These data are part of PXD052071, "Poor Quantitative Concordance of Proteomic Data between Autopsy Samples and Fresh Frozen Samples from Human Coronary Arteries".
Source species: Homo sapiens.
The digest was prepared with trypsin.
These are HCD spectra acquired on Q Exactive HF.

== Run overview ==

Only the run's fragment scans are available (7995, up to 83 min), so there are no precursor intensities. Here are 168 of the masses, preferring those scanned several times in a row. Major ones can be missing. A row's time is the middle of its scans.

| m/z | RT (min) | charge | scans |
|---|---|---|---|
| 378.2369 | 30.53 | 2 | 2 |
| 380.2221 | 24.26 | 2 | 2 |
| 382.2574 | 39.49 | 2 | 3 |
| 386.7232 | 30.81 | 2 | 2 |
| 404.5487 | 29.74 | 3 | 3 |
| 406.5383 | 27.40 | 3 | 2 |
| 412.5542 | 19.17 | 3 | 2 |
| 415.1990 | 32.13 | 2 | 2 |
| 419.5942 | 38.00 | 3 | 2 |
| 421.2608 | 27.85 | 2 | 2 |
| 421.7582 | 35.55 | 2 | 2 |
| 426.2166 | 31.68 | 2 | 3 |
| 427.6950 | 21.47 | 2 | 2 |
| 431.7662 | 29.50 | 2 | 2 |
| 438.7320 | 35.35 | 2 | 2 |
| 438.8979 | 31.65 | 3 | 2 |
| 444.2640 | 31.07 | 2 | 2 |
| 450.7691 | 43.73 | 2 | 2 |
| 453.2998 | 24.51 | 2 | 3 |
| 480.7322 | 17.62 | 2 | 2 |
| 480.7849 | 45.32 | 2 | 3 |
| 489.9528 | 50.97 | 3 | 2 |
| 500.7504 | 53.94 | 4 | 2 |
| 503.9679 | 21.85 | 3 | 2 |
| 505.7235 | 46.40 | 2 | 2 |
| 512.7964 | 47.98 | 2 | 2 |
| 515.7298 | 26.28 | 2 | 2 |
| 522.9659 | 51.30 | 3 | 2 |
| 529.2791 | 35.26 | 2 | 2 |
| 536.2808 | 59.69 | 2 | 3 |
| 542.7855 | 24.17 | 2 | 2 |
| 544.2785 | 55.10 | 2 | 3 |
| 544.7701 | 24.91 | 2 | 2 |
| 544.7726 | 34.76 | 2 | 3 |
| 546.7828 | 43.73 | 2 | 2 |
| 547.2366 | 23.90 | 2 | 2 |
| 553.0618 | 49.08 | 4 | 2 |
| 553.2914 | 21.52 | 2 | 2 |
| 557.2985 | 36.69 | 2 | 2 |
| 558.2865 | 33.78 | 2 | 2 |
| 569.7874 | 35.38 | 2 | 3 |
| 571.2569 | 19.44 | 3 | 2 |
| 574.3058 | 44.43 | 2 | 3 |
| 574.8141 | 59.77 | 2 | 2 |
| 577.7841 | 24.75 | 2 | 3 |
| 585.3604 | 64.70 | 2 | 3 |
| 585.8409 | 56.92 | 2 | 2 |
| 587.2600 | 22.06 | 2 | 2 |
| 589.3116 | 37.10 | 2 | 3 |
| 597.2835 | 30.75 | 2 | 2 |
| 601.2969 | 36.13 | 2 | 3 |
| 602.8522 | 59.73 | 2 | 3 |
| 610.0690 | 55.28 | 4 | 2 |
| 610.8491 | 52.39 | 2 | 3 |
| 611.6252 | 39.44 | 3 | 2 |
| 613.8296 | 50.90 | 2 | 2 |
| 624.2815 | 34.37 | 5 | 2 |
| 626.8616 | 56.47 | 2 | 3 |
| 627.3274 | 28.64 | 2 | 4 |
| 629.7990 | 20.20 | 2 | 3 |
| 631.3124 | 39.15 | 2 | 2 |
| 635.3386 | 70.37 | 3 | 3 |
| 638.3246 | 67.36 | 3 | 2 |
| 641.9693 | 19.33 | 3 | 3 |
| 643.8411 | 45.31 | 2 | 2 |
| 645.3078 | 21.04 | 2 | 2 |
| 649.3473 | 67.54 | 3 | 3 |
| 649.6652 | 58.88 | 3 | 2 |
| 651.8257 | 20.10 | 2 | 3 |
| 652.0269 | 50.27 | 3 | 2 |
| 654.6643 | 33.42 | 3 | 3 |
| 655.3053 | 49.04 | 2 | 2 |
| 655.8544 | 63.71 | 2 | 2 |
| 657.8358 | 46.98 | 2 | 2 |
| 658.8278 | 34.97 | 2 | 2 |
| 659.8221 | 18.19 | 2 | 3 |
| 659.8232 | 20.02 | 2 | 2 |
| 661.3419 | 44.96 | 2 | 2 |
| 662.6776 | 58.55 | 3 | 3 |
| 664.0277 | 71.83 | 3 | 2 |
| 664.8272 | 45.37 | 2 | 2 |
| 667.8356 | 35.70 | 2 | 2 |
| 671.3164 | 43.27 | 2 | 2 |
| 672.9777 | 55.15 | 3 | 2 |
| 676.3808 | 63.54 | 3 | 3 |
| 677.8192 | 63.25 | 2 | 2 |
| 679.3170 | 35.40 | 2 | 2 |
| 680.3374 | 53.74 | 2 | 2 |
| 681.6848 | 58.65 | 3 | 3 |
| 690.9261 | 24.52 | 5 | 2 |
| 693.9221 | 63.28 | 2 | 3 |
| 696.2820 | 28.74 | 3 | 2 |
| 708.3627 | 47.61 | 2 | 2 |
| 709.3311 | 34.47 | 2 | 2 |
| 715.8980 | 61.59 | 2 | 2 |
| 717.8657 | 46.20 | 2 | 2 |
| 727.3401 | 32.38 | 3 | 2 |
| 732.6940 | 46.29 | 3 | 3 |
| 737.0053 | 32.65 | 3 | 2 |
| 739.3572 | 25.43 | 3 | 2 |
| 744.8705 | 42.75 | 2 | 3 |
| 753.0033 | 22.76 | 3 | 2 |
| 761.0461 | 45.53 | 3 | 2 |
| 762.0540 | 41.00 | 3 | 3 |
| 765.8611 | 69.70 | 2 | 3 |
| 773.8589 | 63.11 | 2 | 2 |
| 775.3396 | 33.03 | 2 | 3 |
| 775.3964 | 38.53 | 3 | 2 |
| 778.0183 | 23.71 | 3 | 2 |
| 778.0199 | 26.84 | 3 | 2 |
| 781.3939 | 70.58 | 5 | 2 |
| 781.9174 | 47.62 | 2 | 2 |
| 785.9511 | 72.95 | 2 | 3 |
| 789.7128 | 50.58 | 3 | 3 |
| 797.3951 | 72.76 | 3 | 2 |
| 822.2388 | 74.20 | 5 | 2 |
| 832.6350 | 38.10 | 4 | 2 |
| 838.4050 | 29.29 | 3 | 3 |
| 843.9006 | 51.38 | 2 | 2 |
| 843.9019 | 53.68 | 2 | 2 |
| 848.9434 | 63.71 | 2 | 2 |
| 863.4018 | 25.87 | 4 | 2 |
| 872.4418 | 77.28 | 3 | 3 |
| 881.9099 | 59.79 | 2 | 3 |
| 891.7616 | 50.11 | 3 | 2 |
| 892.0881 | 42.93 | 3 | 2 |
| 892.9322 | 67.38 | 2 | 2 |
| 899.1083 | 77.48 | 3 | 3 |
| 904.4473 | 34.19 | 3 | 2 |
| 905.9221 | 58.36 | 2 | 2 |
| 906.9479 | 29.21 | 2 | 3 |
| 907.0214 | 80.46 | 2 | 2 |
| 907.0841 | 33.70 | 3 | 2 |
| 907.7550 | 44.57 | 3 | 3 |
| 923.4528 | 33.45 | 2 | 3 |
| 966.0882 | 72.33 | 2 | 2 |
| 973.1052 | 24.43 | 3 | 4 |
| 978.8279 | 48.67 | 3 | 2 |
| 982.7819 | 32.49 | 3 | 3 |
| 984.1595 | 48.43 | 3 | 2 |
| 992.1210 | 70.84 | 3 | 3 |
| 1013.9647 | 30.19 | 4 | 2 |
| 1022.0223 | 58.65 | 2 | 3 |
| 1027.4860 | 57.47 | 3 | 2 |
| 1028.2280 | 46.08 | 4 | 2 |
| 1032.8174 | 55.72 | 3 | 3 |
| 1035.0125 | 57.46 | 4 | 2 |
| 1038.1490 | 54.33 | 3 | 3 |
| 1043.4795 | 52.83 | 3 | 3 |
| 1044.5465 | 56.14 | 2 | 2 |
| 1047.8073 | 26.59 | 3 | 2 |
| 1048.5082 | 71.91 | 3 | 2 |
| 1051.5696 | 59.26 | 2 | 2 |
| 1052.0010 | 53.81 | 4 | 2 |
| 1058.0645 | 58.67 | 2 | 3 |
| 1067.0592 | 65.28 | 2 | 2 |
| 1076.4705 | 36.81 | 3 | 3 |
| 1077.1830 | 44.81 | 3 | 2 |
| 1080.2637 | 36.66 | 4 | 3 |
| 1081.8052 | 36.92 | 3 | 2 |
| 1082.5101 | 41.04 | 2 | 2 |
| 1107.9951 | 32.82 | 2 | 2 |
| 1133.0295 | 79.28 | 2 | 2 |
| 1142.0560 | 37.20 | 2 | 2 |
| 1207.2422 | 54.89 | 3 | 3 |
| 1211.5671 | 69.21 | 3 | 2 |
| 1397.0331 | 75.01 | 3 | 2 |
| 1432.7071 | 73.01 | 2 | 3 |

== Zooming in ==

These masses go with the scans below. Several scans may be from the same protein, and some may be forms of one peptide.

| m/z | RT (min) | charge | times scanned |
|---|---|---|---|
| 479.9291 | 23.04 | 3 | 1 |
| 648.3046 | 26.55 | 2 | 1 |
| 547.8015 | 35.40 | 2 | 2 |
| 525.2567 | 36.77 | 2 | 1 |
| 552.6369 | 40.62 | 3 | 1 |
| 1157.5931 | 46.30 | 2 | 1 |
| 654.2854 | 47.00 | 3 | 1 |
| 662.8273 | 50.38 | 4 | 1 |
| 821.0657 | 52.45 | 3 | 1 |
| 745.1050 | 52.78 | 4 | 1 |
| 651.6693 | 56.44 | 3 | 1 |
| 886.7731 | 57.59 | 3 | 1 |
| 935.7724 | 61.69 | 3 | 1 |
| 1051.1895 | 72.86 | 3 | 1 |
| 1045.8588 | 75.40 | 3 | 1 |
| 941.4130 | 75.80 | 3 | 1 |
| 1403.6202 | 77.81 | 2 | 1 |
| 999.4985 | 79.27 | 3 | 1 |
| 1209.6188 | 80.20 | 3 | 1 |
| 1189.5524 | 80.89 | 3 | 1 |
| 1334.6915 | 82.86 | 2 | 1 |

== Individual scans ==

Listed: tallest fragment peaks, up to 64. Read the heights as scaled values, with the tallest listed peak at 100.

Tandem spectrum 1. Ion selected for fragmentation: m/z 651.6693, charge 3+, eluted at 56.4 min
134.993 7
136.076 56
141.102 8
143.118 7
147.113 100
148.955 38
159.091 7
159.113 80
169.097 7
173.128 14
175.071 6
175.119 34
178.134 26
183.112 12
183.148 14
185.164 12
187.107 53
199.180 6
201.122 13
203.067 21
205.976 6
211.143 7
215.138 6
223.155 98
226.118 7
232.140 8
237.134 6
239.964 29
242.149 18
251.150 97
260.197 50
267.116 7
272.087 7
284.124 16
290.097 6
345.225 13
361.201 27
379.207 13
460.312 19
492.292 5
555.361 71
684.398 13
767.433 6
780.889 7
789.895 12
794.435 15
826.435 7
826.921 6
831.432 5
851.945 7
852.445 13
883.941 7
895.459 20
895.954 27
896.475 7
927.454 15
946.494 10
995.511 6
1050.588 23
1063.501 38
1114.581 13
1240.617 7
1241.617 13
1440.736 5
Potential peptides:
* VSDSFFRPSVM[Oxidation]EPILGR (prob. 99%)
Source protein: Perilipin-1 (PLIN1, O60240)
Ion assignments:
134.993 7 ?
136.076 56 ?
141.102 8 ?
143.118 7 ?
147.113 100 ?
148.955 38 ?
159.091 7 ?
159.113 80 a2
169.097 7 b2-H2O
173.128 14 ?
175.071 6 ?
175.119 34 y1
178.134 26 ?
183.112 12 ?
183.148 14 ?
185.164 12 ?
187.107 53 b2
199.180 6 ?
201.122 13 ?
203.067 21 ?
205.976 6 ?
211.143 7 ?
215.138 6 ?
223.155 98 ?
226.118 7 ?
232.140 8 y2
237.134 6 ?
239.964 29 ?
242.149 18 ?
251.150 97 ?
260.197 50 ?
267.116 7 ?
272.087 7 internal SDS-H2O
284.124 16 b3-H2O
290.097 6 internal SDS
345.225 13 y3
361.201 27 ?
379.207 13 ?
460.312 19 ?
492.292 5 ?
555.361 71 y5
684.398 13 y6
767.433 6 ?
780.889 7 ?
789.895 12 ?
794.435 15 y14-CH4SO 2+
826.435 7 y14 2+
826.921 6 ?
831.432 5 y7
851.945 7 y15-CH4SO 2+
852.445 13 y15-CH4SO 2+ M+1
883.941 7 y15 2+
895.459 20 y16-CH4SO 2+
895.954 27 y16-CH4SO 2+ M+1
896.475 7 ?
927.454 15 y16 2+
946.494 10 ?
995.511 6 ?
1050.588 23 y10-CH4SO
1063.501 38 ?
1114.581 13 y10
1240.617 7 ?
1241.617 13 ?
1440.736 5 ?

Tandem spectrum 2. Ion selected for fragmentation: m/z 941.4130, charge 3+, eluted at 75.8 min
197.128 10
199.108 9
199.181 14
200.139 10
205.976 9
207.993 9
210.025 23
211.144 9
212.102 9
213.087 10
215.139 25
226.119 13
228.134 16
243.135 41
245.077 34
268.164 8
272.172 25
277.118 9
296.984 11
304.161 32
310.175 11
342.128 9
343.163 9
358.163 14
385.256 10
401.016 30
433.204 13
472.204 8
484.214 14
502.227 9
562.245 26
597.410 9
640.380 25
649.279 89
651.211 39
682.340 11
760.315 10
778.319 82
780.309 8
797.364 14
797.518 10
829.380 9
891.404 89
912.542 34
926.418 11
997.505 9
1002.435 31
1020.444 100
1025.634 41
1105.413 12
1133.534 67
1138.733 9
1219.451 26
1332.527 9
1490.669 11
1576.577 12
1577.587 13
Potential peptides:
* GMEADM[Oxidation]PDEINIDELLELESEEER (prob. 60%)
* GM[Oxidation]EADMPDEINIDELLELESEEER (prob. 35%)
These differ only in where the modification sits.
Source protein: Protein phosphatase 1 regulatory subunit 14A (PPP1R14A, Q96A00)
Ion assignments, assuming the first:
197.128 10 ?
199.108 9 ?
199.181 14 ?
200.139 10 internal IN-CO
205.976 9 ?
207.993 9 ?
210.025 23 ?
211.144 9 ?
212.102 9 ?
213.087 10 internal PD
215.139 25 internal EI-CO
226.119 13 ?
228.134 16 internal IN
243.135 41 internal EI
245.077 34 internal DE
268.164 8 ?
272.172 25 ?
277.118 9 ?
296.984 11 ?
304.161 32 y2
310.175 11 ?
342.128 9 internal PDE
343.163 9 internal NID
358.163 14 internal DEI
385.256 10 ?
401.016 30 ?
433.204 13 y3
472.204 8 internal DEIN
484.214 14 ?
502.227 9 ?
562.245 26 y4
597.410 9 ?
640.380 25 ?
649.279 89 y5
651.211 39 b6
682.340 11 internal PDEINI
760.315 10 y6-H2O
778.319 82 y6
780.309 8 ?
797.364 14 ?
797.518 10 ?
829.380 9 ?
891.404 89 y7
912.542 34 ?
926.418 11 ?
997.505 9 ?
1002.435 31 y8-H2O
1020.444 100 y8
1025.634 41 ?
1105.413 12 b10
1133.534 67 y9
1138.733 9 ?
1219.451 26 b11
1332.527 9 b12
1490.669 11 y12
1576.577 12 ?
1577.587 13 ?

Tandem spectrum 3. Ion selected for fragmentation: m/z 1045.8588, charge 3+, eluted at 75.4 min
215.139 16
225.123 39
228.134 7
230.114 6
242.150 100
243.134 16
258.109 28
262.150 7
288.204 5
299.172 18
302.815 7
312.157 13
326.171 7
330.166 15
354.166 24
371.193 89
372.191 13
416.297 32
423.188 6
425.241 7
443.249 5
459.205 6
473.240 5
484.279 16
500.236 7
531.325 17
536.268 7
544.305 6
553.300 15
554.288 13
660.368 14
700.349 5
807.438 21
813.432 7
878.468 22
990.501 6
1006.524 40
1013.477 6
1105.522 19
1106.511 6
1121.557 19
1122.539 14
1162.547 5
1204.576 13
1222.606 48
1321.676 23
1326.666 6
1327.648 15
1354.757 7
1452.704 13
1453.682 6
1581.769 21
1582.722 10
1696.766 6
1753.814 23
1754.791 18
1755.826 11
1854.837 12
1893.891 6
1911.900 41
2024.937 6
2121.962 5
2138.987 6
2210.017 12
Potential peptides:
* LQELESLIANLGTGDEMVTDQAFEDRLK (prob. 99%)
Source protein: Laminin subunit gamma-1 (LAMC1, P11047)
Ion assignments:
215.139 16 internal EL-CO
225.123 39 b2-NH3
228.134 7 internal NL
230.114 6 internal QE-CO
242.150 100 b2
243.134 16 internal EL
258.109 28 internal QE
262.150 7 ?
288.204 5 ?
299.172 18 internal IAN
302.815 7 ?
312.157 13 internal LES-H2O
326.171 7 ?
330.166 15 internal LES
354.166 24 b3-NH3
371.193 89 b3
372.191 13 ?
416.297 32 y3
423.188 6 ?
425.241 7 ?
443.249 5 internal LESL
459.205 6 internal ELES
473.240 5 ?
484.279 16 b4
500.236 7 internal QELE
531.325 17 y4
536.268 7 ?
544.305 6 ?
553.300 15 ?
554.288 13 ?
660.368 14 y5
700.349 5 b6
807.438 21 y6
813.432 7 b7
878.468 22 y7
990.501 6 ?
1006.524 40 y8
1013.477 6 ?
1105.522 19 y20 2+
1106.511 6 ?
1121.557 19 y9
1122.539 14 ?
1162.547 5 ?
1204.576 13 y10-H2O
1222.606 48 y10
1321.676 23 y11
1326.666 6 y24 2+
1327.648 15 ?
1354.757 7 ?
1452.704 13 y12
1453.682 6 ?
1581.769 21 y13
1582.722 10 ?
1696.766 6 y14
1753.814 23 y15
1754.791 18 ?
1755.826 11 ?
1854.837 12 y16
1893.891 6 y17-H2O
1911.900 41 y17
2024.937 6 y18
2121.962 5 y19-NH3
2138.987 6 y19
2210.017 12 y20

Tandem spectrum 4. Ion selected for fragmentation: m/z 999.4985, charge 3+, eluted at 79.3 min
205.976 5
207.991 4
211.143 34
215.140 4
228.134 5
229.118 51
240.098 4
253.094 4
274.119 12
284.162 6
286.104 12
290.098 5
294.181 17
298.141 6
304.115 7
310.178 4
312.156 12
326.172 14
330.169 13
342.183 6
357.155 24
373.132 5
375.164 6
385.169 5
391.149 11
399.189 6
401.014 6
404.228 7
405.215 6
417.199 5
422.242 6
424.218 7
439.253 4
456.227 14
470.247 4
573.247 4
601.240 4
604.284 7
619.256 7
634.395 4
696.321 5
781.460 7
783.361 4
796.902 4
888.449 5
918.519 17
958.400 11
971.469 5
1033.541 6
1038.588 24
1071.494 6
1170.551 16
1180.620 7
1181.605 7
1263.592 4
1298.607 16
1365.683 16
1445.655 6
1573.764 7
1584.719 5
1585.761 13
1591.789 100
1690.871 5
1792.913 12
Potential peptides:
* DITSDSLSLSWTVPEGQFDHFLVQFK (prob. 99%)
Source protein: Tenascin-X (TNXB, P22105)
Ion assignments:
205.976 5 ?
207.991 4 ?
211.143 34 ?
215.140 4 internal IT
228.134 5 internal VQ
229.118 51 b2
240.098 4 ?
253.094 4 internal DH
274.119 12 internal SW
284.162 6 ?
286.104 12 internal TSD-H2O
290.098 5 internal SDS
294.181 17 y2
298.141 6 ?
304.115 7 internal TSD
310.178 4 ?
312.156 12 b3-H2O
326.172 14 internal VPE
330.169 13 b3
342.183 6 ?
357.155 24 internal SWT-H2O
373.132 5 ?
375.164 6 internal SWT
385.169 5 ?
391.149 11 ?
399.189 6 b4-H2O
401.014 6 ?
404.228 7 y3-H2O
405.215 6 y3-NH3
417.199 5 b4
422.242 6 y3
424.218 7 ?
439.253 4 ?
456.227 14 ?
470.247 4 ?
573.247 4 ?
601.240 4 b6-H2O
604.284 7 ?
619.256 7 b6
634.395 4 y5
696.321 5 ?
781.460 7 y6
783.361 4 ?
796.902 4 ?
888.449 5 ?
918.519 17 y7
958.400 11 ?
971.469 5 ?
1033.541 6 y8
1038.588 24 ?
1071.494 6 ?
1170.551 16 ?
1180.620 7 y9
1181.605 7 ?
1263.592 4 ?
1298.607 16 ?
1365.683 16 y11
1445.655 6 ?
1573.764 7 y13-H2O
1584.719 5 ?
1585.761 13 ?
1591.789 100 y13
1690.871 5 y14
1792.913 12 ?

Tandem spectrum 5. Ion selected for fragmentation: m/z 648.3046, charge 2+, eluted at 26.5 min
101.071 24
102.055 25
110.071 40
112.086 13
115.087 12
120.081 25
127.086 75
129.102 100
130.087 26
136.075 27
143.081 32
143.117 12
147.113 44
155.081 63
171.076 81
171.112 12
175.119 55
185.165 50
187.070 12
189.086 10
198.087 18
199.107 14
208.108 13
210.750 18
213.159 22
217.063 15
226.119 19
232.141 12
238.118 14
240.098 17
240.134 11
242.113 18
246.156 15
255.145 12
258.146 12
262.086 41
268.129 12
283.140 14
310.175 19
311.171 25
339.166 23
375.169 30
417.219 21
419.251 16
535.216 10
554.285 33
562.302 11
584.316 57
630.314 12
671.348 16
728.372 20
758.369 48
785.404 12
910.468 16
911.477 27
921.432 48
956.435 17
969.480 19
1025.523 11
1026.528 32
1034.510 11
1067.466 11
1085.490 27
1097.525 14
Potential peptides:
* M[Oxidation]NLYGFHGGQR (prob. 90%)
Source protein: Tenascin-X (TNXB, P22105)
Ion assignments:
101.071 24 imm(Q)
102.055 25 ?
110.071 40 imm(H)
112.086 13 imm(R-NH3)
115.087 12 ?
120.081 25 imm(F)
127.086 75 ?
129.102 100 ?
130.087 26 ?
136.075 27 imm(Y)
143.081 32 ?
143.117 12 ?
147.113 44 ?
155.081 63 ?
171.076 81 ?
171.112 12 ?
175.119 55 y1
185.165 50 ?
187.070 12 ?
189.086 10 ?
198.087 18 b2-CH4SO
199.107 14 ?
208.108 13 ?
210.750 18 ?
213.159 22 ?
217.063 15 ?
226.119 19 ?
232.141 12 ?
238.118 14 ?
240.098 17 ?
240.134 11 ?
242.113 18 ?
246.156 15 ?
255.145 12 ?
258.146 12 ?
262.086 41 b2
268.129 12 ?
283.140 14 ?
310.175 19 ?
311.171 25 b3-CH4SO
339.166 23 ?
375.169 30 b3
417.219 21 y4
419.251 16 ?
535.216 10 ?
554.285 33 y5
562.302 11 ?
584.316 57 ?
630.314 12 ?
671.348 16 ?
728.372 20 ?
758.369 48 y7
785.404 12 ?
910.468 16 ?
911.477 27 ?
921.432 48 y8
956.435 17 ?
969.480 19 ?
1025.523 11 ?
1026.528 32 ?
1034.510 11 y9
1067.466 11 ?
1085.490 27 ?
1097.525 14 ?

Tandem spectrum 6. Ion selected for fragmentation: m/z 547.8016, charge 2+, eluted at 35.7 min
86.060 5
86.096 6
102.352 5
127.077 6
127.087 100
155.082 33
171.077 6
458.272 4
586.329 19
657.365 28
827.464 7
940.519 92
Potential peptides:
* GPSSGHPLKSK (prob. 60%)
Source protein: Zinc finger protein 469 (ZNF469, Q96JG9), if the peptide is right
Ion assignments:
86.060 5 ?
86.096 6 imm(L/I)
102.352 5 ?
127.077 6 ?
127.087 100 a2
155.082 33 b2
171.077 6 ?
458.272 4 ?
586.329 19 ?
657.365 28 ?
827.464 7 ?
940.519 92 y9

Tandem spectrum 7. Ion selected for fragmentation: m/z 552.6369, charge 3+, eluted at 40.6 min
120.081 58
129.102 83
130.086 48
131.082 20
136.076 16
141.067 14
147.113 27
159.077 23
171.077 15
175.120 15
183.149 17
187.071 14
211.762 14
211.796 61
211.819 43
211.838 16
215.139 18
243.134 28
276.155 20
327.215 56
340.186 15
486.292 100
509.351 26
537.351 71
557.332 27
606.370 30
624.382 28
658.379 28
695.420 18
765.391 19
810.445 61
Potential peptides:
* RLGPISADSTTAPLEK (prob. 99%)
Source protein: Tenascin-X (TNXB, P22105)
Ion assignments:
120.081 58 ?
129.102 83 y1-H2O
130.086 48 y1-NH3
131.082 20 internal SA-CO
136.076 16 ?
141.067 14 internal SA-H2O
147.113 27 y1
159.077 23 internal SA
171.077 15 ?
175.120 15 ?
183.149 17 ?
187.071 14 internal AD
211.762 14 ?
211.796 61 ?
211.819 43 ?
211.838 16 ?
215.139 18 internal LE-CO
243.134 28 internal LE
276.155 20 y2
327.215 56 b3
340.186 15 internal PLE
486.292 100 y4
509.351 26 ?
537.351 71 b5
557.332 27 y5
606.370 30 b6-H2O
624.382 28 b6
658.379 28 y6
695.420 18 b7
765.391 19 ?
810.445 61 b8

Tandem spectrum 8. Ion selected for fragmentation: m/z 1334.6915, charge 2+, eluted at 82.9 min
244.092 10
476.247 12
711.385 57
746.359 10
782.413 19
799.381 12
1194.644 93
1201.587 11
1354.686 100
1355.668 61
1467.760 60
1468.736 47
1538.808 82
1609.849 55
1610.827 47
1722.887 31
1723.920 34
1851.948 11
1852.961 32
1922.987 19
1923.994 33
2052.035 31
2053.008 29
Potential peptides:
* FGEGLLEAELAALC[Carbamidomethyl]PTTLAPYYLR (prob. 90%)
Source protein: Heat shock protein beta-6 (HSPB6, O14558)
Ion assignments:
244.092 10 internal GEG
476.247 12 ?
711.385 57 y5
746.359 10 b7
782.413 19 y6
799.381 12 b8-H2O
1194.644 93 y10
1201.587 11 b12
1354.686 100 y11
1355.668 61 ?
1467.760 60 y12
1468.736 47 ?
1538.808 82 y13
1609.849 55 y14
1610.827 47 ?
1722.887 31 y15
1723.920 34 ?
1851.948 11 y16
1852.961 32 ?
1922.987 19 y17
1923.994 33 y17 M+1
2052.035 31 y18
2053.008 29 ?

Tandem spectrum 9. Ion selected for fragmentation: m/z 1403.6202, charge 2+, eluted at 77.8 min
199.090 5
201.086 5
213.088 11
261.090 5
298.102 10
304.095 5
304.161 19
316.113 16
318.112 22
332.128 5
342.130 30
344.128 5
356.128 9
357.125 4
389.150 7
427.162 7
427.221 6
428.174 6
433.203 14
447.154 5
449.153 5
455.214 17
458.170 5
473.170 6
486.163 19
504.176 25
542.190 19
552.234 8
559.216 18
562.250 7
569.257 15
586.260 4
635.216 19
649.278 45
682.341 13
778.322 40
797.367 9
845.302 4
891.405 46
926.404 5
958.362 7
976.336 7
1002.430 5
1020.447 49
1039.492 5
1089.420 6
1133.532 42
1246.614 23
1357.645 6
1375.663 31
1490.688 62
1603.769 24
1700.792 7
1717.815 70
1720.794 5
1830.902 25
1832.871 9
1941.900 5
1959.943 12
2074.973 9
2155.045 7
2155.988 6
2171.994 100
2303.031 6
Potential peptides:
* GMEADMPDEINIDELLELESEEER (prob. 99%)
Source protein: Protein phosphatase 1 regulatory subunit 14A (PPP1R14A, Q96A00)
Ion assignments:
199.090 5 ?
201.086 5 internal EA
213.088 11 internal PD
261.090 5 internal ME
298.102 10 internal EAD-H2O
304.095 5 ?
304.161 19 y2
316.113 16 internal EAD
318.112 22 b3
332.128 5 internal MEA
342.130 30 internal PDE
344.128 5 internal DMP
356.128 9 ?
357.125 4 ?
389.150 7 b4
427.162 7 ?
427.221 6 ?
428.174 6 ?
433.203 14 y3
447.154 5 internal MEAD
449.153 5 ?
455.214 17 internal PDEI
458.170 5 ?
473.170 6 internal MPDE
486.163 19 b5-H2O
504.176 25 b5
542.190 19 ?
552.234 8 ?
559.216 18 ?
562.250 7 y4
569.257 15 internal PDEIN
586.260 4 ?
635.216 19 b6
649.278 45 y5
682.341 13 internal PDEINI
778.322 40 y6
797.367 9 ?
845.302 4 ?
891.405 46 y7
926.404 5 ?
958.362 7 ?
976.336 7 b9
1002.430 5 y8-H2O
1020.447 49 y8
1039.492 5 ?
1089.420 6 b10
1133.532 42 y9
1246.614 23 y10
1357.645 6 y11-H2O
1375.663 31 y11
1490.688 62 y12
1603.769 24 y13
1700.792 7 y14-NH3
1717.815 70 y14
1720.794 5 ?
1830.902 25 y15
1832.871 9 ?
1941.900 5 ?
1959.943 12 y16
2074.973 9 y17
2155.045 7 ?
2155.988 6 ?
2171.994 100 y18
2303.031 6 ?

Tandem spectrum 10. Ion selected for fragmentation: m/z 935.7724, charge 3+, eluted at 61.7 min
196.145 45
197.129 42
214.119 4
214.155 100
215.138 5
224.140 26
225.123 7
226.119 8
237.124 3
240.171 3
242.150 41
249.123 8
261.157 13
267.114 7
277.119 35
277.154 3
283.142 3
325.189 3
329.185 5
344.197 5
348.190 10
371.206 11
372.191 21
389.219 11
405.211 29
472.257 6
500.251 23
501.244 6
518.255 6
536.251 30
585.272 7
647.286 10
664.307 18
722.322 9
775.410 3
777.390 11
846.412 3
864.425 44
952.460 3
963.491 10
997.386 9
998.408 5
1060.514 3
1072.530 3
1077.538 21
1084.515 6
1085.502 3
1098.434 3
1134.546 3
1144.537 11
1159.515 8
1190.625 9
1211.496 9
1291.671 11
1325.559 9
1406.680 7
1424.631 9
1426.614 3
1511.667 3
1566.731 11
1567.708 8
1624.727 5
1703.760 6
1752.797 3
Potential peptides:
* QIFEPGLGMEHC[Carbamidomethyl]DTLNVSLQMGSNK (prob. 99%)
Source protein: Calponin-1 (CNN1, P51911)
Ion assignments:
196.145 45 ?
197.129 42 internal TL-H2O
214.119 4 internal NV
214.155 100 a2
215.138 5 internal TL
224.140 26 b2-H2O
225.123 7 b2-NH3
226.119 8 ?
237.124 3 ?
240.171 3 ?
242.150 41 b2
249.123 8 internal FE-CO
261.157 13 y2
267.114 7 ?
277.119 35 internal FE
277.154 3 ?
283.142 3 ?
325.189 3 internal PGLG
329.185 5 internal TLN
344.197 5 ?
348.190 10 y3
371.206 11 b3-H2O
372.191 21 b3-NH3
389.219 11 b3
405.211 29 y4
472.257 6 ?
500.251 23 b4-H2O
501.244 6 b4-NH3
518.255 6 b4
536.251 30 y5
585.272 7 internal PGLGME
647.286 10 y6-NH3
664.307 18 y6
722.322 9 ?
775.410 3 ?
777.390 11 y7
846.412 3 y8-H2O
864.425 44 y8
952.460 3 ?
963.491 10 y9
997.386 9 ?
998.408 5 ?
1060.514 3 y10-NH3
1072.530 3 ?
1077.538 21 y10
1084.515 6 b10-H2O
1085.502 3 b10-NH3
1098.434 3 ?
1134.546 3 ?
1144.537 11 y21 2+
1159.515 8 ?
1190.625 9 y11
1211.496 9 ?
1291.671 11 y12
1325.559 9 ?
1406.680 7 y13
1424.631 9 ?
1426.614 3 ?
1511.667 3 ?
1566.731 11 y14
1567.708 8 ?
1624.727 5 ?
1703.760 6 y15
1752.797 3 ?

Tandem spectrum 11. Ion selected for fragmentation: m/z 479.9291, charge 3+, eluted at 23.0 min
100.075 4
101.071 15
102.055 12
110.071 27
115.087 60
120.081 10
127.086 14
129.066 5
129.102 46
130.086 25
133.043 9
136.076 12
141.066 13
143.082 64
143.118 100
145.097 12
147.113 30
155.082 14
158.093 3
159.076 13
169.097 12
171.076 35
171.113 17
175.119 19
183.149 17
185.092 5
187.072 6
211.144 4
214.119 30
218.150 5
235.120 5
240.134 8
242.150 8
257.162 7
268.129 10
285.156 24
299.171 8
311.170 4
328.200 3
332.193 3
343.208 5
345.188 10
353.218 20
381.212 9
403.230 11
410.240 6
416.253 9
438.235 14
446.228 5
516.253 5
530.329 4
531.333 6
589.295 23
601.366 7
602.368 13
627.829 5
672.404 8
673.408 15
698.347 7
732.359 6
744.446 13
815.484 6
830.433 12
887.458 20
Potential peptides:
* GLP[Oxidation]GPIGP[Oxidation]KGEAGQK (prob. 65%)
Source protein: Collagen alpha-1(VIII) chain (COL8A1, P27658), if the peptide is right
Ion assignments:
100.075 4 ?
101.071 15 imm(Q)
102.055 12 imm(E)
110.071 27 ?
115.087 60 ?
120.081 10 ?
127.086 14 ?
129.066 5 ?
129.102 46 y1-H2O
130.086 25 y1-NH3
133.043 9 ?
136.076 12 ?
141.066 13 ?
143.082 64 ?
143.118 100 a2
145.097 12 ?
147.113 30 y1
155.082 14 ?
158.093 3 ?
159.076 13 ?
169.097 12 ?
171.076 35 ?
171.113 17 b2
175.119 19 ?
183.149 17 ?
185.092 5 ?
187.072 6 ?
211.144 4 ?
214.119 30 ?
218.150 5 ?
235.120 5 ?
240.134 8 ?
242.150 8 ?
257.162 7 y2-H2O
268.129 10 internal P[Oxidation]GP
285.156 24 ?
299.171 8 internal GP[Oxidation]K
311.170 4 ?
328.200 3 ?
332.193 3 y3
343.208 5 ?
345.188 10 ?
353.218 20 ?
381.212 9 internal LP[Oxidation]GP
403.230 11 y4
410.240 6 a5
416.253 9 ?
438.235 14 b5
446.228 5 ?
516.253 5 ?
530.329 4 ?
531.333 6 ?
589.295 23 y6
601.366 7 ?
602.368 13 ?
627.829 5 ?
672.404 8 ?
673.408 15 ?
698.347 7 ?
732.359 6 ?
744.446 13 ?
815.484 6 ?
830.433 12 y8
887.458 20 y9

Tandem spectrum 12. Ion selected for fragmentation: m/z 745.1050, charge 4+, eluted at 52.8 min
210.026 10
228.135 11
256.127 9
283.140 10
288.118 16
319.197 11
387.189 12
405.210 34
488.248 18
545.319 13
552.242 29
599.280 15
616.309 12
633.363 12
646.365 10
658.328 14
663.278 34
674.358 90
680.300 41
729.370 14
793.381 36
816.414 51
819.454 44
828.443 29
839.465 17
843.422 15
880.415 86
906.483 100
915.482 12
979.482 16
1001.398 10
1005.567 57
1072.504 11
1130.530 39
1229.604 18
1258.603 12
Potential peptides:
* RQIFEPGLGMEHC[Carbamidomethyl]DTLNVSLQM[Oxidation]GSNK (prob. 90%)
Source protein: Calponin-1 (CNN1, P51911)
Ion assignments:
210.026 10 ?
228.135 11 internal LN
256.127 9 ?
283.140 10 ?
288.118 16 ?
319.197 11 ?
387.189 12 ?
405.210 34 y4
488.248 18 ?
545.319 13 b4
552.242 29 y5
599.280 15 ?
616.309 12 ?
633.363 12 ?
646.365 10 a5
658.328 14 ?
663.278 34 y6-NH3
674.358 90 b5
680.300 41 y6
729.370 14 ?
793.381 36 y7
816.414 51 y8-CH4SO
819.454 44 ?
828.443 29 b7
839.465 17 ?
843.422 15 ?
880.415 86 y8
906.483 100 ?
915.482 12 y9-CH4SO
979.482 16 y9
1001.398 10 ?
1005.567 57 ?
1072.504 11 ?
1130.530 39 ?
1229.604 18 ?
1258.603 12 b11

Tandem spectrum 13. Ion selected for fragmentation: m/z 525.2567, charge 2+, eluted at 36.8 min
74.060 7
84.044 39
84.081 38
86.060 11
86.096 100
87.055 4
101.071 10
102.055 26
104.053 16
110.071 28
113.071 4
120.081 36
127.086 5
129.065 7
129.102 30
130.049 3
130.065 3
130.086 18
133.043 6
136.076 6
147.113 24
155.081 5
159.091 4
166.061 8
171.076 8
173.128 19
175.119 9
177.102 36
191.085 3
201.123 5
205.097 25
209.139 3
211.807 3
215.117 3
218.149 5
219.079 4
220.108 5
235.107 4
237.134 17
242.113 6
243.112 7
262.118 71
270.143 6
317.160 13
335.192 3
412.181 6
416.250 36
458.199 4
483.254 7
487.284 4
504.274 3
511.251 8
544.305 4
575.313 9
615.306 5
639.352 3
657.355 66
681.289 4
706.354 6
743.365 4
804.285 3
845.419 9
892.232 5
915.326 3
Potential peptides:
* GFGMP[Oxidation]GAP[Oxidation]GVK (prob. 75%)
Source protein: Collagen alpha-1(VIII) chain (COL8A1, P27658), if the peptide is right
Ion assignments:
74.060 7 ?
84.044 39 ?
84.081 38 imm(K-NH3)
86.060 11 ?
86.096 100 ?
87.055 4 ?
101.071 10 ?
102.055 26 ?
104.053 16 imm(M)
110.071 28 ?
113.071 4 ?
120.081 36 imm(F)
127.086 5 ?
129.065 7 ?
129.102 30 y1-H2O
130.049 3 ?
130.065 3 ?
130.086 18 y1-NH3
133.043 6 ?
136.076 6 ?
147.113 24 y1
155.081 5 ?
159.091 4 ?
166.061 8 ?
171.076 8 ?
173.128 19 ?
175.119 9 ?
177.102 36 a2
191.085 3 ?
201.123 5 ?
205.097 25 b2
209.139 3 ?
211.807 3 ?
215.117 3 ?
218.149 5 ?
219.079 4 ?
220.108 5 ?
235.107 4 ?
237.134 17 ?
242.113 6 internal P[Oxidation]GA
243.112 7 ?
262.118 71 b3
270.143 6 internal P[Oxidation]GV
317.160 13 ?
335.192 3 ?
412.181 6 internal P[Oxidation]GAP[Oxidation]G
416.250 36 y4
458.199 4 ?
483.254 7 ?
487.284 4 y5
504.274 3 ?
511.251 8 internal P[Oxidation]GAP[Oxidation]GV
544.305 4 y6
575.313 9 ?
615.306 5 ?
639.352 3 ?
657.355 66 y7
681.289 4 ?
706.354 6 ?
743.365 4 ?
804.285 3 ?
845.419 9 y9
892.232 5 ?
915.326 3 ?

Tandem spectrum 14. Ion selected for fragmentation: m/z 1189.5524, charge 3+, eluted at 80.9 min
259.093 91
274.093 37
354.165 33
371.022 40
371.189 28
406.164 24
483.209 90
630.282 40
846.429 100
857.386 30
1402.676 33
Potential peptides:
* QLEEFLNQSSPFYFWMN[Deamidated]GDRIDSLLENDR with an M+2 precursor (prob. 45%)
* QLEEFLN[Deamidated]QSSPFYFWMNGDRIDSLLENDR with an M+2 precursor (prob. 5%)
* Q[Deamidated]LEEFLNQSSPFYFWMNGDRIDSLLENDR with an M+2 precursor (prob. 5%)
Source protein: Clusterin (CLU, P10909), if the peptide is right
Ion assignments, assuming the first:
259.093 91 internal EE
274.093 37 ?
354.165 33 b3-NH3
371.022 40 ?
371.189 28 b3
406.164 24 internal EEF
483.209 90 b4-NH3
630.282 40 b5-NH3
846.429 100 y7
857.386 30 ?
1402.676 33 y12

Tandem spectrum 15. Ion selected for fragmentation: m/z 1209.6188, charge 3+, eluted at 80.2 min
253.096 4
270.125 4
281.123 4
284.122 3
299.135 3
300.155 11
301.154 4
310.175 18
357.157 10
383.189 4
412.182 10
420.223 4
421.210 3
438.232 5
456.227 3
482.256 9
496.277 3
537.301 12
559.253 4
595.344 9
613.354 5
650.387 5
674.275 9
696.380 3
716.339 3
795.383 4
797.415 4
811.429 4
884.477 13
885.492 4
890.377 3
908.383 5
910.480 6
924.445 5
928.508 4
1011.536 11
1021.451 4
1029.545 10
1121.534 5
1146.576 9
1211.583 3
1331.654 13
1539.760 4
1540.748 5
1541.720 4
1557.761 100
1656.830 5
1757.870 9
Potential peptides:
* LGELTVTDVTPNSVGLSWTVPEGQFDSFIVQYK (prob. 90%)
Source protein: Tenascin-X (TNXB, P22105)
Ion assignments:
253.096 4 ?
270.125 4 ?
281.123 4 internal PNS-H2O
284.122 3 internal PEG
299.135 3 internal PNS
300.155 11 b3
301.154 4 ?
310.175 18 y2
357.157 10 ?
383.189 4 internal VPEG
412.182 10 internal PEGQ
420.223 4 y3-H2O
421.210 3 y3-NH3
438.232 5 y3
456.227 3 ?
482.256 9 ?
496.277 3 b5-H2O
537.301 12 y4
559.253 4 internal PEGQF
595.344 9 b6-H2O
613.354 5 b6
650.387 5 y5
674.275 9 internal PEGQFD
696.380 3 b7-H2O
716.339 3 ?
795.383 4 ?
797.415 4 ?
811.429 4 b8-H2O
884.477 13 y7
885.492 4 ?
890.377 3 ?
908.383 5 ?
910.480 6 b9-H2O
924.445 5 ?
928.508 4 b9
1011.536 11 b10-H2O
1021.451 4 ?
1029.545 10 b10
1121.534 5 ?
1146.576 9 y9
1211.583 3 ?
1331.654 13 y11
1539.760 4 y13-H2O
1540.748 5 y13-NH3
1541.720 4 ?
1557.761 100 y13
1656.830 5 y14
1757.870 9 y15

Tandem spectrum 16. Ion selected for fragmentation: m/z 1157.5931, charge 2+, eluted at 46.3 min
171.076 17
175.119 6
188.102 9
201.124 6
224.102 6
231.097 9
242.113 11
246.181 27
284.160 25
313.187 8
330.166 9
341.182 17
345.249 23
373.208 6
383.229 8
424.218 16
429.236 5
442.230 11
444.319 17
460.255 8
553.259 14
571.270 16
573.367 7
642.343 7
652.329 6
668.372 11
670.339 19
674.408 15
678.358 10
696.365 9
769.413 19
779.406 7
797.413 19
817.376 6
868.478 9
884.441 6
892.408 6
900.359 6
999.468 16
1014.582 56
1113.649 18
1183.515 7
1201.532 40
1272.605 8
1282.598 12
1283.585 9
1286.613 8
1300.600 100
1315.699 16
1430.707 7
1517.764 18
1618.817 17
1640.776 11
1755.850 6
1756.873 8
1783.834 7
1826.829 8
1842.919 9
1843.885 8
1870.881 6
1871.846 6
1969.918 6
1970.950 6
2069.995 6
Potential peptides:
* VTTVASHTSDSDVPSGVTEVVVK (prob. 99%)
Source protein: Clusterin (CLU, P10909)
Ion assignments:
171.076 17 ?
175.119 6 ?
188.102 9 ?
201.124 6 b2
224.102 6 internal PSG-H2O
231.097 9 internal TE
242.113 11 internal PSG
246.181 27 y2
284.160 25 b3-H2O
313.187 8 ?
330.166 9 internal VTE
341.182 17 internal VPSG
345.249 23 y3
373.208 6 internal TTVA
383.229 8 b4-H2O
424.218 16 ?
429.236 5 internal VTEV
442.230 11 internal PSGVT
444.319 17 y4
460.255 8 ?
553.259 14 ?
571.270 16 internal PSGVTE
573.367 7 y5
642.343 7 ?
652.329 6 ?
668.372 11 a7
670.339 19 ?
674.408 15 y6
678.358 10 b7-H2O
696.365 9 b7
769.413 19 ?
779.406 7 b8-H2O
797.413 19 b8
817.376 6 ?
868.478 9 ?
884.441 6 b9
892.408 6 ?
900.359 6 ?
999.468 16 b10
1014.582 56 y10
1113.649 18 y11
1183.515 7 b12-H2O
1201.532 40 b12
1272.605 8 a13
1282.598 12 b13-H2O
1283.585 9 ?
1286.613 8 ?
1300.600 100 b13
1315.699 16 y13
1430.707 7 ?
1517.764 18 y15
1618.817 17 y16
1640.776 11 b17
1755.850 6 ?
1756.873 8 ?
1783.834 7 ?
1826.829 8 ?
1842.919 9 y18
1843.885 8 ?
1870.881 6 b19
1871.846 6 ?
1969.918 6 b20
1970.950 6 ?
2069.995 6 ?

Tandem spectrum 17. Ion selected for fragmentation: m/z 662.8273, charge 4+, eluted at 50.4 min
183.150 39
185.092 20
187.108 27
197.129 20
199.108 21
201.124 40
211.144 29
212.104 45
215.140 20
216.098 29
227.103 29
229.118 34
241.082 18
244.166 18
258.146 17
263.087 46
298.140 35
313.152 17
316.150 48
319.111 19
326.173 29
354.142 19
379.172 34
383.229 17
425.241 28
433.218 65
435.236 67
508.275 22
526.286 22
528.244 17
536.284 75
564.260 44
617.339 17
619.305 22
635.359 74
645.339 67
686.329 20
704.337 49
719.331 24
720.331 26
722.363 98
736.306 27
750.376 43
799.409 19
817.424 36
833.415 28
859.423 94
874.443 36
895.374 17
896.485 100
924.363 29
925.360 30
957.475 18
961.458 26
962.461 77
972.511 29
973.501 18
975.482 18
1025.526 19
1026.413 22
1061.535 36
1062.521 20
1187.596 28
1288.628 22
Potential peptides:
* GPSHPLDLGTSSPNTSQIHWTPYR (prob. 99%)
Source protein: Vinexin (SORBS3, O60504)
Ion assignments:
183.150 39 ?
185.092 20 ?
187.108 27 ?
197.129 20 ?
199.108 21 ?
201.124 40 ?
211.144 29 ?
212.104 45 ?
215.140 20 ?
216.098 29 ?
227.103 29 ?
229.118 34 ?
241.082 18 ?
244.166 18 ?
258.146 17 ?
263.087 46 ?
298.140 35 ?
313.152 17 internal PNT
316.150 48 ?
319.111 19 ?
326.173 29 internal PLD
354.142 19 ?
379.172 34 b4
383.229 17 ?
425.241 28 ?
433.218 65 ?
435.236 67 y3
508.275 22 ?
526.286 22 ?
528.244 17 internal PNTSQ
536.284 75 y4
564.260 44 ?
617.339 17 ?
619.305 22 ?
635.359 74 ?
645.339 67 ?
686.329 20 b7-H2O
704.337 49 b7
719.331 24 ?
720.331 26 ?
722.363 98 y5
736.306 27 ?
750.376 43 y12 2+
799.409 19 b8-H2O
817.424 36 b8
833.415 28 ?
859.423 94 y6
874.443 36 b9
895.374 17 ?
896.485 100 ?
924.363 29 ?
925.360 30 ?
957.475 18 b10-H2O
961.458 26 ?
962.461 77 ?
972.511 29 y7
973.501 18 ?
975.482 18 b10
1025.526 19 ?
1026.413 22 ?
1061.535 36 ?
1062.521 20 b11
1187.596 28 y9
1288.628 22 ?

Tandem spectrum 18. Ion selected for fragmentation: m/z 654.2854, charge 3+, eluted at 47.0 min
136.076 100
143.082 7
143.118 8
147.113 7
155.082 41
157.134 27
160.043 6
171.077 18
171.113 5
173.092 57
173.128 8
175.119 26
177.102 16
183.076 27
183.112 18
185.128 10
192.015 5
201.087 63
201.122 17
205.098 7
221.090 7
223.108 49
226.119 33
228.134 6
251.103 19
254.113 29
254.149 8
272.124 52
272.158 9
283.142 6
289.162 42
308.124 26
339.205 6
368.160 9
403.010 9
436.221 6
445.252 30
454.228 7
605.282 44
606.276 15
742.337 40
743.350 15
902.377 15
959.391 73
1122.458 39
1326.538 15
Potential peptides:
* EAALSYGFYGC[Carbamidomethyl]HC[Carbamidomethyl]GVGGR (prob. 99%)
Source protein: Phospholipase A2, membrane associated (PLA2G2A, P14555)
Ion assignments:
136.076 100 imm(Y)
143.082 7 internal AA
143.118 8 ?
147.113 7 ?
155.082 41 ?
157.134 27 internal AL-CO
160.043 6 ?
171.077 18 ?
171.113 5 ?
173.092 57 a2
173.128 8 internal LS-CO
175.119 26 y1
177.102 16 internal GF-CO
183.076 27 b2-H2O
183.112 18 internal LS-H2O
185.128 10 internal AL
192.015 5 ?
201.087 63 b2
201.122 17 internal LS
205.098 7 internal GF
221.090 7 internal YG
223.108 49 internal SY-CO
226.119 33 ?
228.134 6 ?
251.103 19 internal SY
254.113 29 b3-H2O
254.149 8 ?
272.124 52 b3
272.158 9 ?
283.142 6 ?
289.162 42 y3
308.124 26 internal SYG
339.205 6 ?
368.160 9 internal YGF
403.010 9 ?
436.221 6 ?
445.252 30 y5
454.228 7 b5-H2O
605.282 44 y6
606.276 15 ?
742.337 40 y7
743.350 15 ?
902.377 15 y8
959.391 73 y9
1122.458 39 y10
1326.538 15 y12

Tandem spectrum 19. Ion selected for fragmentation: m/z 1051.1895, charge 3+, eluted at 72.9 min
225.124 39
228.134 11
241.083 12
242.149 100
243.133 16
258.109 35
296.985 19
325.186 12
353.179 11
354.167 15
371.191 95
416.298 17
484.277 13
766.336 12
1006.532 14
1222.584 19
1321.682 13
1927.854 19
Against scan 3, the neutral mass is about 15.99 Da heavier. The peaks in common include scan 3's b2, b3, b4, y3, y8 and y11. Shifted by that mass: scan 3's y17 to 1927.85.
Potential peptides:
* LQELESLIANLGTGDEM[Oxidation]VTDQAFEDRLK (prob. 90%)
Source protein: Laminin subunit gamma-1 (LAMC1, P11047)
Ion assignments:
225.124 39 b2-NH3
228.134 11 internal NL
241.083 12 ?
242.149 100 b2
243.133 16 internal EL
258.109 35 internal QE
296.985 19 ?
325.186 12 ?
353.179 11 b3-H2O
354.167 15 b3-NH3
371.191 95 b3
416.298 17 y3
484.277 13 b4
766.336 12 ?
1006.532 14 y8
1222.584 19 ?
1321.682 13 y11
1927.854 19 y17

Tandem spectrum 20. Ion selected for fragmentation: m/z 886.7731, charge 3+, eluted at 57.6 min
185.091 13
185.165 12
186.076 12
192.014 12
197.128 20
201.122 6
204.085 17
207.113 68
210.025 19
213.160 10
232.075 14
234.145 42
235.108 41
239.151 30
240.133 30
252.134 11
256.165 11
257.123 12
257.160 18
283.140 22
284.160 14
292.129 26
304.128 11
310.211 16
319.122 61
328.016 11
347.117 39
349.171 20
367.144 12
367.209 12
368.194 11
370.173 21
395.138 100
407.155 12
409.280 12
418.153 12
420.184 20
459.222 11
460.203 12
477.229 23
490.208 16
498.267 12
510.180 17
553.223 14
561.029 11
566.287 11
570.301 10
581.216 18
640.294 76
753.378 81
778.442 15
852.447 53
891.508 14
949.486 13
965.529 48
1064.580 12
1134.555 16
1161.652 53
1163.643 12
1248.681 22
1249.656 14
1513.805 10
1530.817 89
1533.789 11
Potential peptides:
* YAC[Carbamidomethyl]WYQQKPGQSPVLVIYQDSK (prob. 99%)
Source protein: Immunoglobulin lambda variable 3-1 (IGLV3-1, P01715)
Ion assignments:
185.091 13 internal SP
185.165 12 internal VL-CO
186.076 12 ?
192.014 12 ?
197.128 20 internal PV
201.122 6 ?
204.085 17 ?
207.113 68 a2
210.025 19 ?
213.160 10 internal VL
232.075 14 internal AC[Carbamidomethyl]
234.145 42 y2
235.108 41 b2
239.151 30 ?
240.133 30 ?
252.134 11 ?
256.165 11 ?
257.123 12 internal QQ
257.160 18 internal QK
283.140 22 internal PGQ
284.160 14 internal SPV
292.129 26 internal YQ
304.128 11 ?
310.211 16 internal PVL
319.122 61 internal C[Carbamidomethyl]W-CO
328.016 11 ?
347.117 39 internal C[Carbamidomethyl]W
349.171 20 y3
367.144 12 a3
367.209 12 ?
368.194 11 ?
370.173 21 internal PGQS
395.138 100 b3
407.155 12 internal YQD
409.280 12 internal PVLV
418.153 12 internal AC[Carbamidomethyl]W
420.184 20 internal YQQ
459.222 11 y4-H2O
460.203 12 y4-NH3
477.229 23 y4
490.208 16 ?
498.267 12 ?
510.180 17 internal C[Carbamidomethyl]WY
553.223 14 a4
561.029 11 ?
566.287 11 ?
570.301 10 ?
581.216 18 b4
640.294 76 y5
753.378 81 y6
778.442 15 ?
852.447 53 y7
891.508 14 ?
949.486 13 ?
965.529 48 y8
1064.580 12 ?
1134.555 16 ?
1161.652 53 y10
1163.643 12 ?
1248.681 22 y11
1249.656 14 ?
1513.805 10 ?
1530.817 89 y14
1533.789 11 ?

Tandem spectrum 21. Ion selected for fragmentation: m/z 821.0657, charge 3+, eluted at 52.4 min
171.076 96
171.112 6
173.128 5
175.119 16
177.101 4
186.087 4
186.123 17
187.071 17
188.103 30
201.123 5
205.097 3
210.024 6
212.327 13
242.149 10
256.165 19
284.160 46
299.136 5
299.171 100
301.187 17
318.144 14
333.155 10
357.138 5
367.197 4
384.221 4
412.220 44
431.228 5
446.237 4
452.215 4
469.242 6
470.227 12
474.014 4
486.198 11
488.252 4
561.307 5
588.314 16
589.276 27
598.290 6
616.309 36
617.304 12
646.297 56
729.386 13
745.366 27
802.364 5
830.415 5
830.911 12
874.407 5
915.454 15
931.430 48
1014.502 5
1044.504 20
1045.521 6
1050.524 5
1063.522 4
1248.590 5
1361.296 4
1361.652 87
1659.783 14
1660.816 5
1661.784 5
Potential peptides:
* GEP[Oxidation]GLQGFP[Oxidation]GKP[Oxidation]GFLGEVGP[Oxidation]P[Oxidation]GMR (prob. 40%)
* GEP[Oxidation]GLQGFP[Oxidation]GKP[Oxidation]GFLGEVGPP[Oxidation]GM[Oxidation]R (prob. 35%)
These differ only in where the modification sits.
Source protein: Collagen alpha-1(VIII) chain (COL8A1, P27658), if the peptide is right
Ion assignments, assuming the first:
171.076 96 ?
171.112 6 ?
173.128 5 ?
175.119 16 y1
177.101 4 ?
186.087 4 ?
186.123 17 ?
187.071 17 b2
188.103 30 ?
201.123 5 ?
205.097 3 ?
210.024 6 ?
212.327 13 ?
242.149 10 ?
256.165 19 ?
284.160 46 internal P[Oxidation]GL
299.136 5 ?
299.171 100 internal GLQ
301.187 17 ?
318.144 14 internal GFP[Oxidation]
333.155 10 internal QGF
357.138 5 b4
367.197 4 ?
384.221 4 ?
412.220 44 internal P[Oxidation]GLQ
431.228 5 internal P[Oxidation]GFL
446.237 4 internal LQGF
452.215 4 b5-H2O
469.242 6 internal P[Oxidation]GLQG
470.227 12 b5
474.014 4 ?
486.198 11 ?
488.252 4 internal P[Oxidation]GFLG
561.307 5 ?
588.314 16 ?
589.276 27 y5
598.290 6 b6
616.309 36 internal P[Oxidation]GLQGF
617.304 12 ?
646.297 56 y6
729.386 13 ?
745.366 27 y7
802.364 5 b8
830.415 5 y16 2+
830.911 12 ?
874.407 5 y8
915.454 15 ?
931.430 48 y9
1014.502 5 ?
1044.504 20 y10
1045.521 6 ?
1050.524 5 ?
1063.522 4 ?
1248.590 5 y12
1361.296 4 ?
1361.652 87 y13
1659.783 14 y16
1660.816 5 ?
1661.784 5 ?

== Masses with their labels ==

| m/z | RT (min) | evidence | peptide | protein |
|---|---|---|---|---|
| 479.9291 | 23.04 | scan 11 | GLP[Oxidation]GPIGP[Oxidation]KGEAGQK (uncertain) | COL8A1, if the peptide is right |
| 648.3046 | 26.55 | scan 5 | M[Oxidation]NLYGFHGGQR | TNXB |
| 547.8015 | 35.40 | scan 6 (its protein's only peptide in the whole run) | GPSSGHPLKSK (uncertain) | ZNF469, if the peptide is right (rests on one peptide) |
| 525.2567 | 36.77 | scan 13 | GFGMP[Oxidation]GAP[Oxidation]GVK (uncertain) | COL8A1, if the peptide is right |
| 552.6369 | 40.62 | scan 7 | RLGPISADSTTAPLEK | TNXB |
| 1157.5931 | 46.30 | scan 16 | VTTVASHTSDSDVPSGVTEVVVK | CLU |
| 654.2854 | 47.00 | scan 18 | EAALSYGFYGC[Carbamidomethyl]HC[Carbamidomethyl]GVGGR | PLA2G2A |
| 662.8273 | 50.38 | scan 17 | GPSHPLDLGTSSPNTSQIHWTPYR | SORBS3 |
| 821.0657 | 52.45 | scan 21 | GEP[Oxidation]GLQGFP[Oxidation]GKP[Oxidation]GFLGEVGP[Oxidation]P[Oxidation]GMR (only a guess) | COL8A1, if the peptide is right |
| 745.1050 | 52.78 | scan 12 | RQIFEPGLGMEHC[Carbamidomethyl]DTLNVSLQM[Oxidation]GSNK | CNN1 |
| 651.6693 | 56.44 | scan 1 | VSDSFFRPSVM[Oxidation]EPILGR | PLIN1 |
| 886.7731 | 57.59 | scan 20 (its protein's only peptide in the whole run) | YAC[Carbamidomethyl]WYQQKPGQSPVLVIYQDSK | IGLV3-1 (rests on one peptide) |
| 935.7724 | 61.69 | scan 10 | QIFEPGLGMEHC[Carbamidomethyl]DTLNVSLQMGSNK | CNN1 |
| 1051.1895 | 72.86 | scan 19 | LQELESLIANLGTGDEM[Oxidation]VTDQAFEDRLK | LAMC1 |
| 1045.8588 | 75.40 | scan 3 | LQELESLIANLGTGDEMVTDQAFEDRLK | LAMC1 |
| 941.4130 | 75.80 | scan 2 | GMEADM[Oxidation]PDEINIDELLELESEEER (site uncertain) | PPP1R14A |
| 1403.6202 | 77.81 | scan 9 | GMEADMPDEINIDELLELESEEER | PPP1R14A |
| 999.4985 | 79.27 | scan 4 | DITSDSLSLSWTVPEGQFDHFLVQFK | TNXB |
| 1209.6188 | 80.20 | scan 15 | LGELTVTDVTPNSVGLSWTVPEGQFDSFIVQYK | TNXB |
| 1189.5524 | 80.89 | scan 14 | QLEEFLNQSSPFYFWMN[Deamidated]GDRIDSLLENDR with an M+2 precursor (only a guess) | CLU, if the peptide is right |
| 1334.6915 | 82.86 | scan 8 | FGEGLLEAELAALC[Carbamidomethyl]PTTLAPYYLR | HSPB6 |

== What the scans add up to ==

- Scans 4, 5, 7 and 15: 4 peptides of Tenascin-X (TNXB, P22105). These scans cover residues 1477-1509, 2053-2063, 2204-2229 and 3431-3446 of its 4244 residues.
- Scans 10 and 12: 2 peptides of Calponin-1 (CNN1, P51911). These scans cover residues 226-251 of its 297 residues.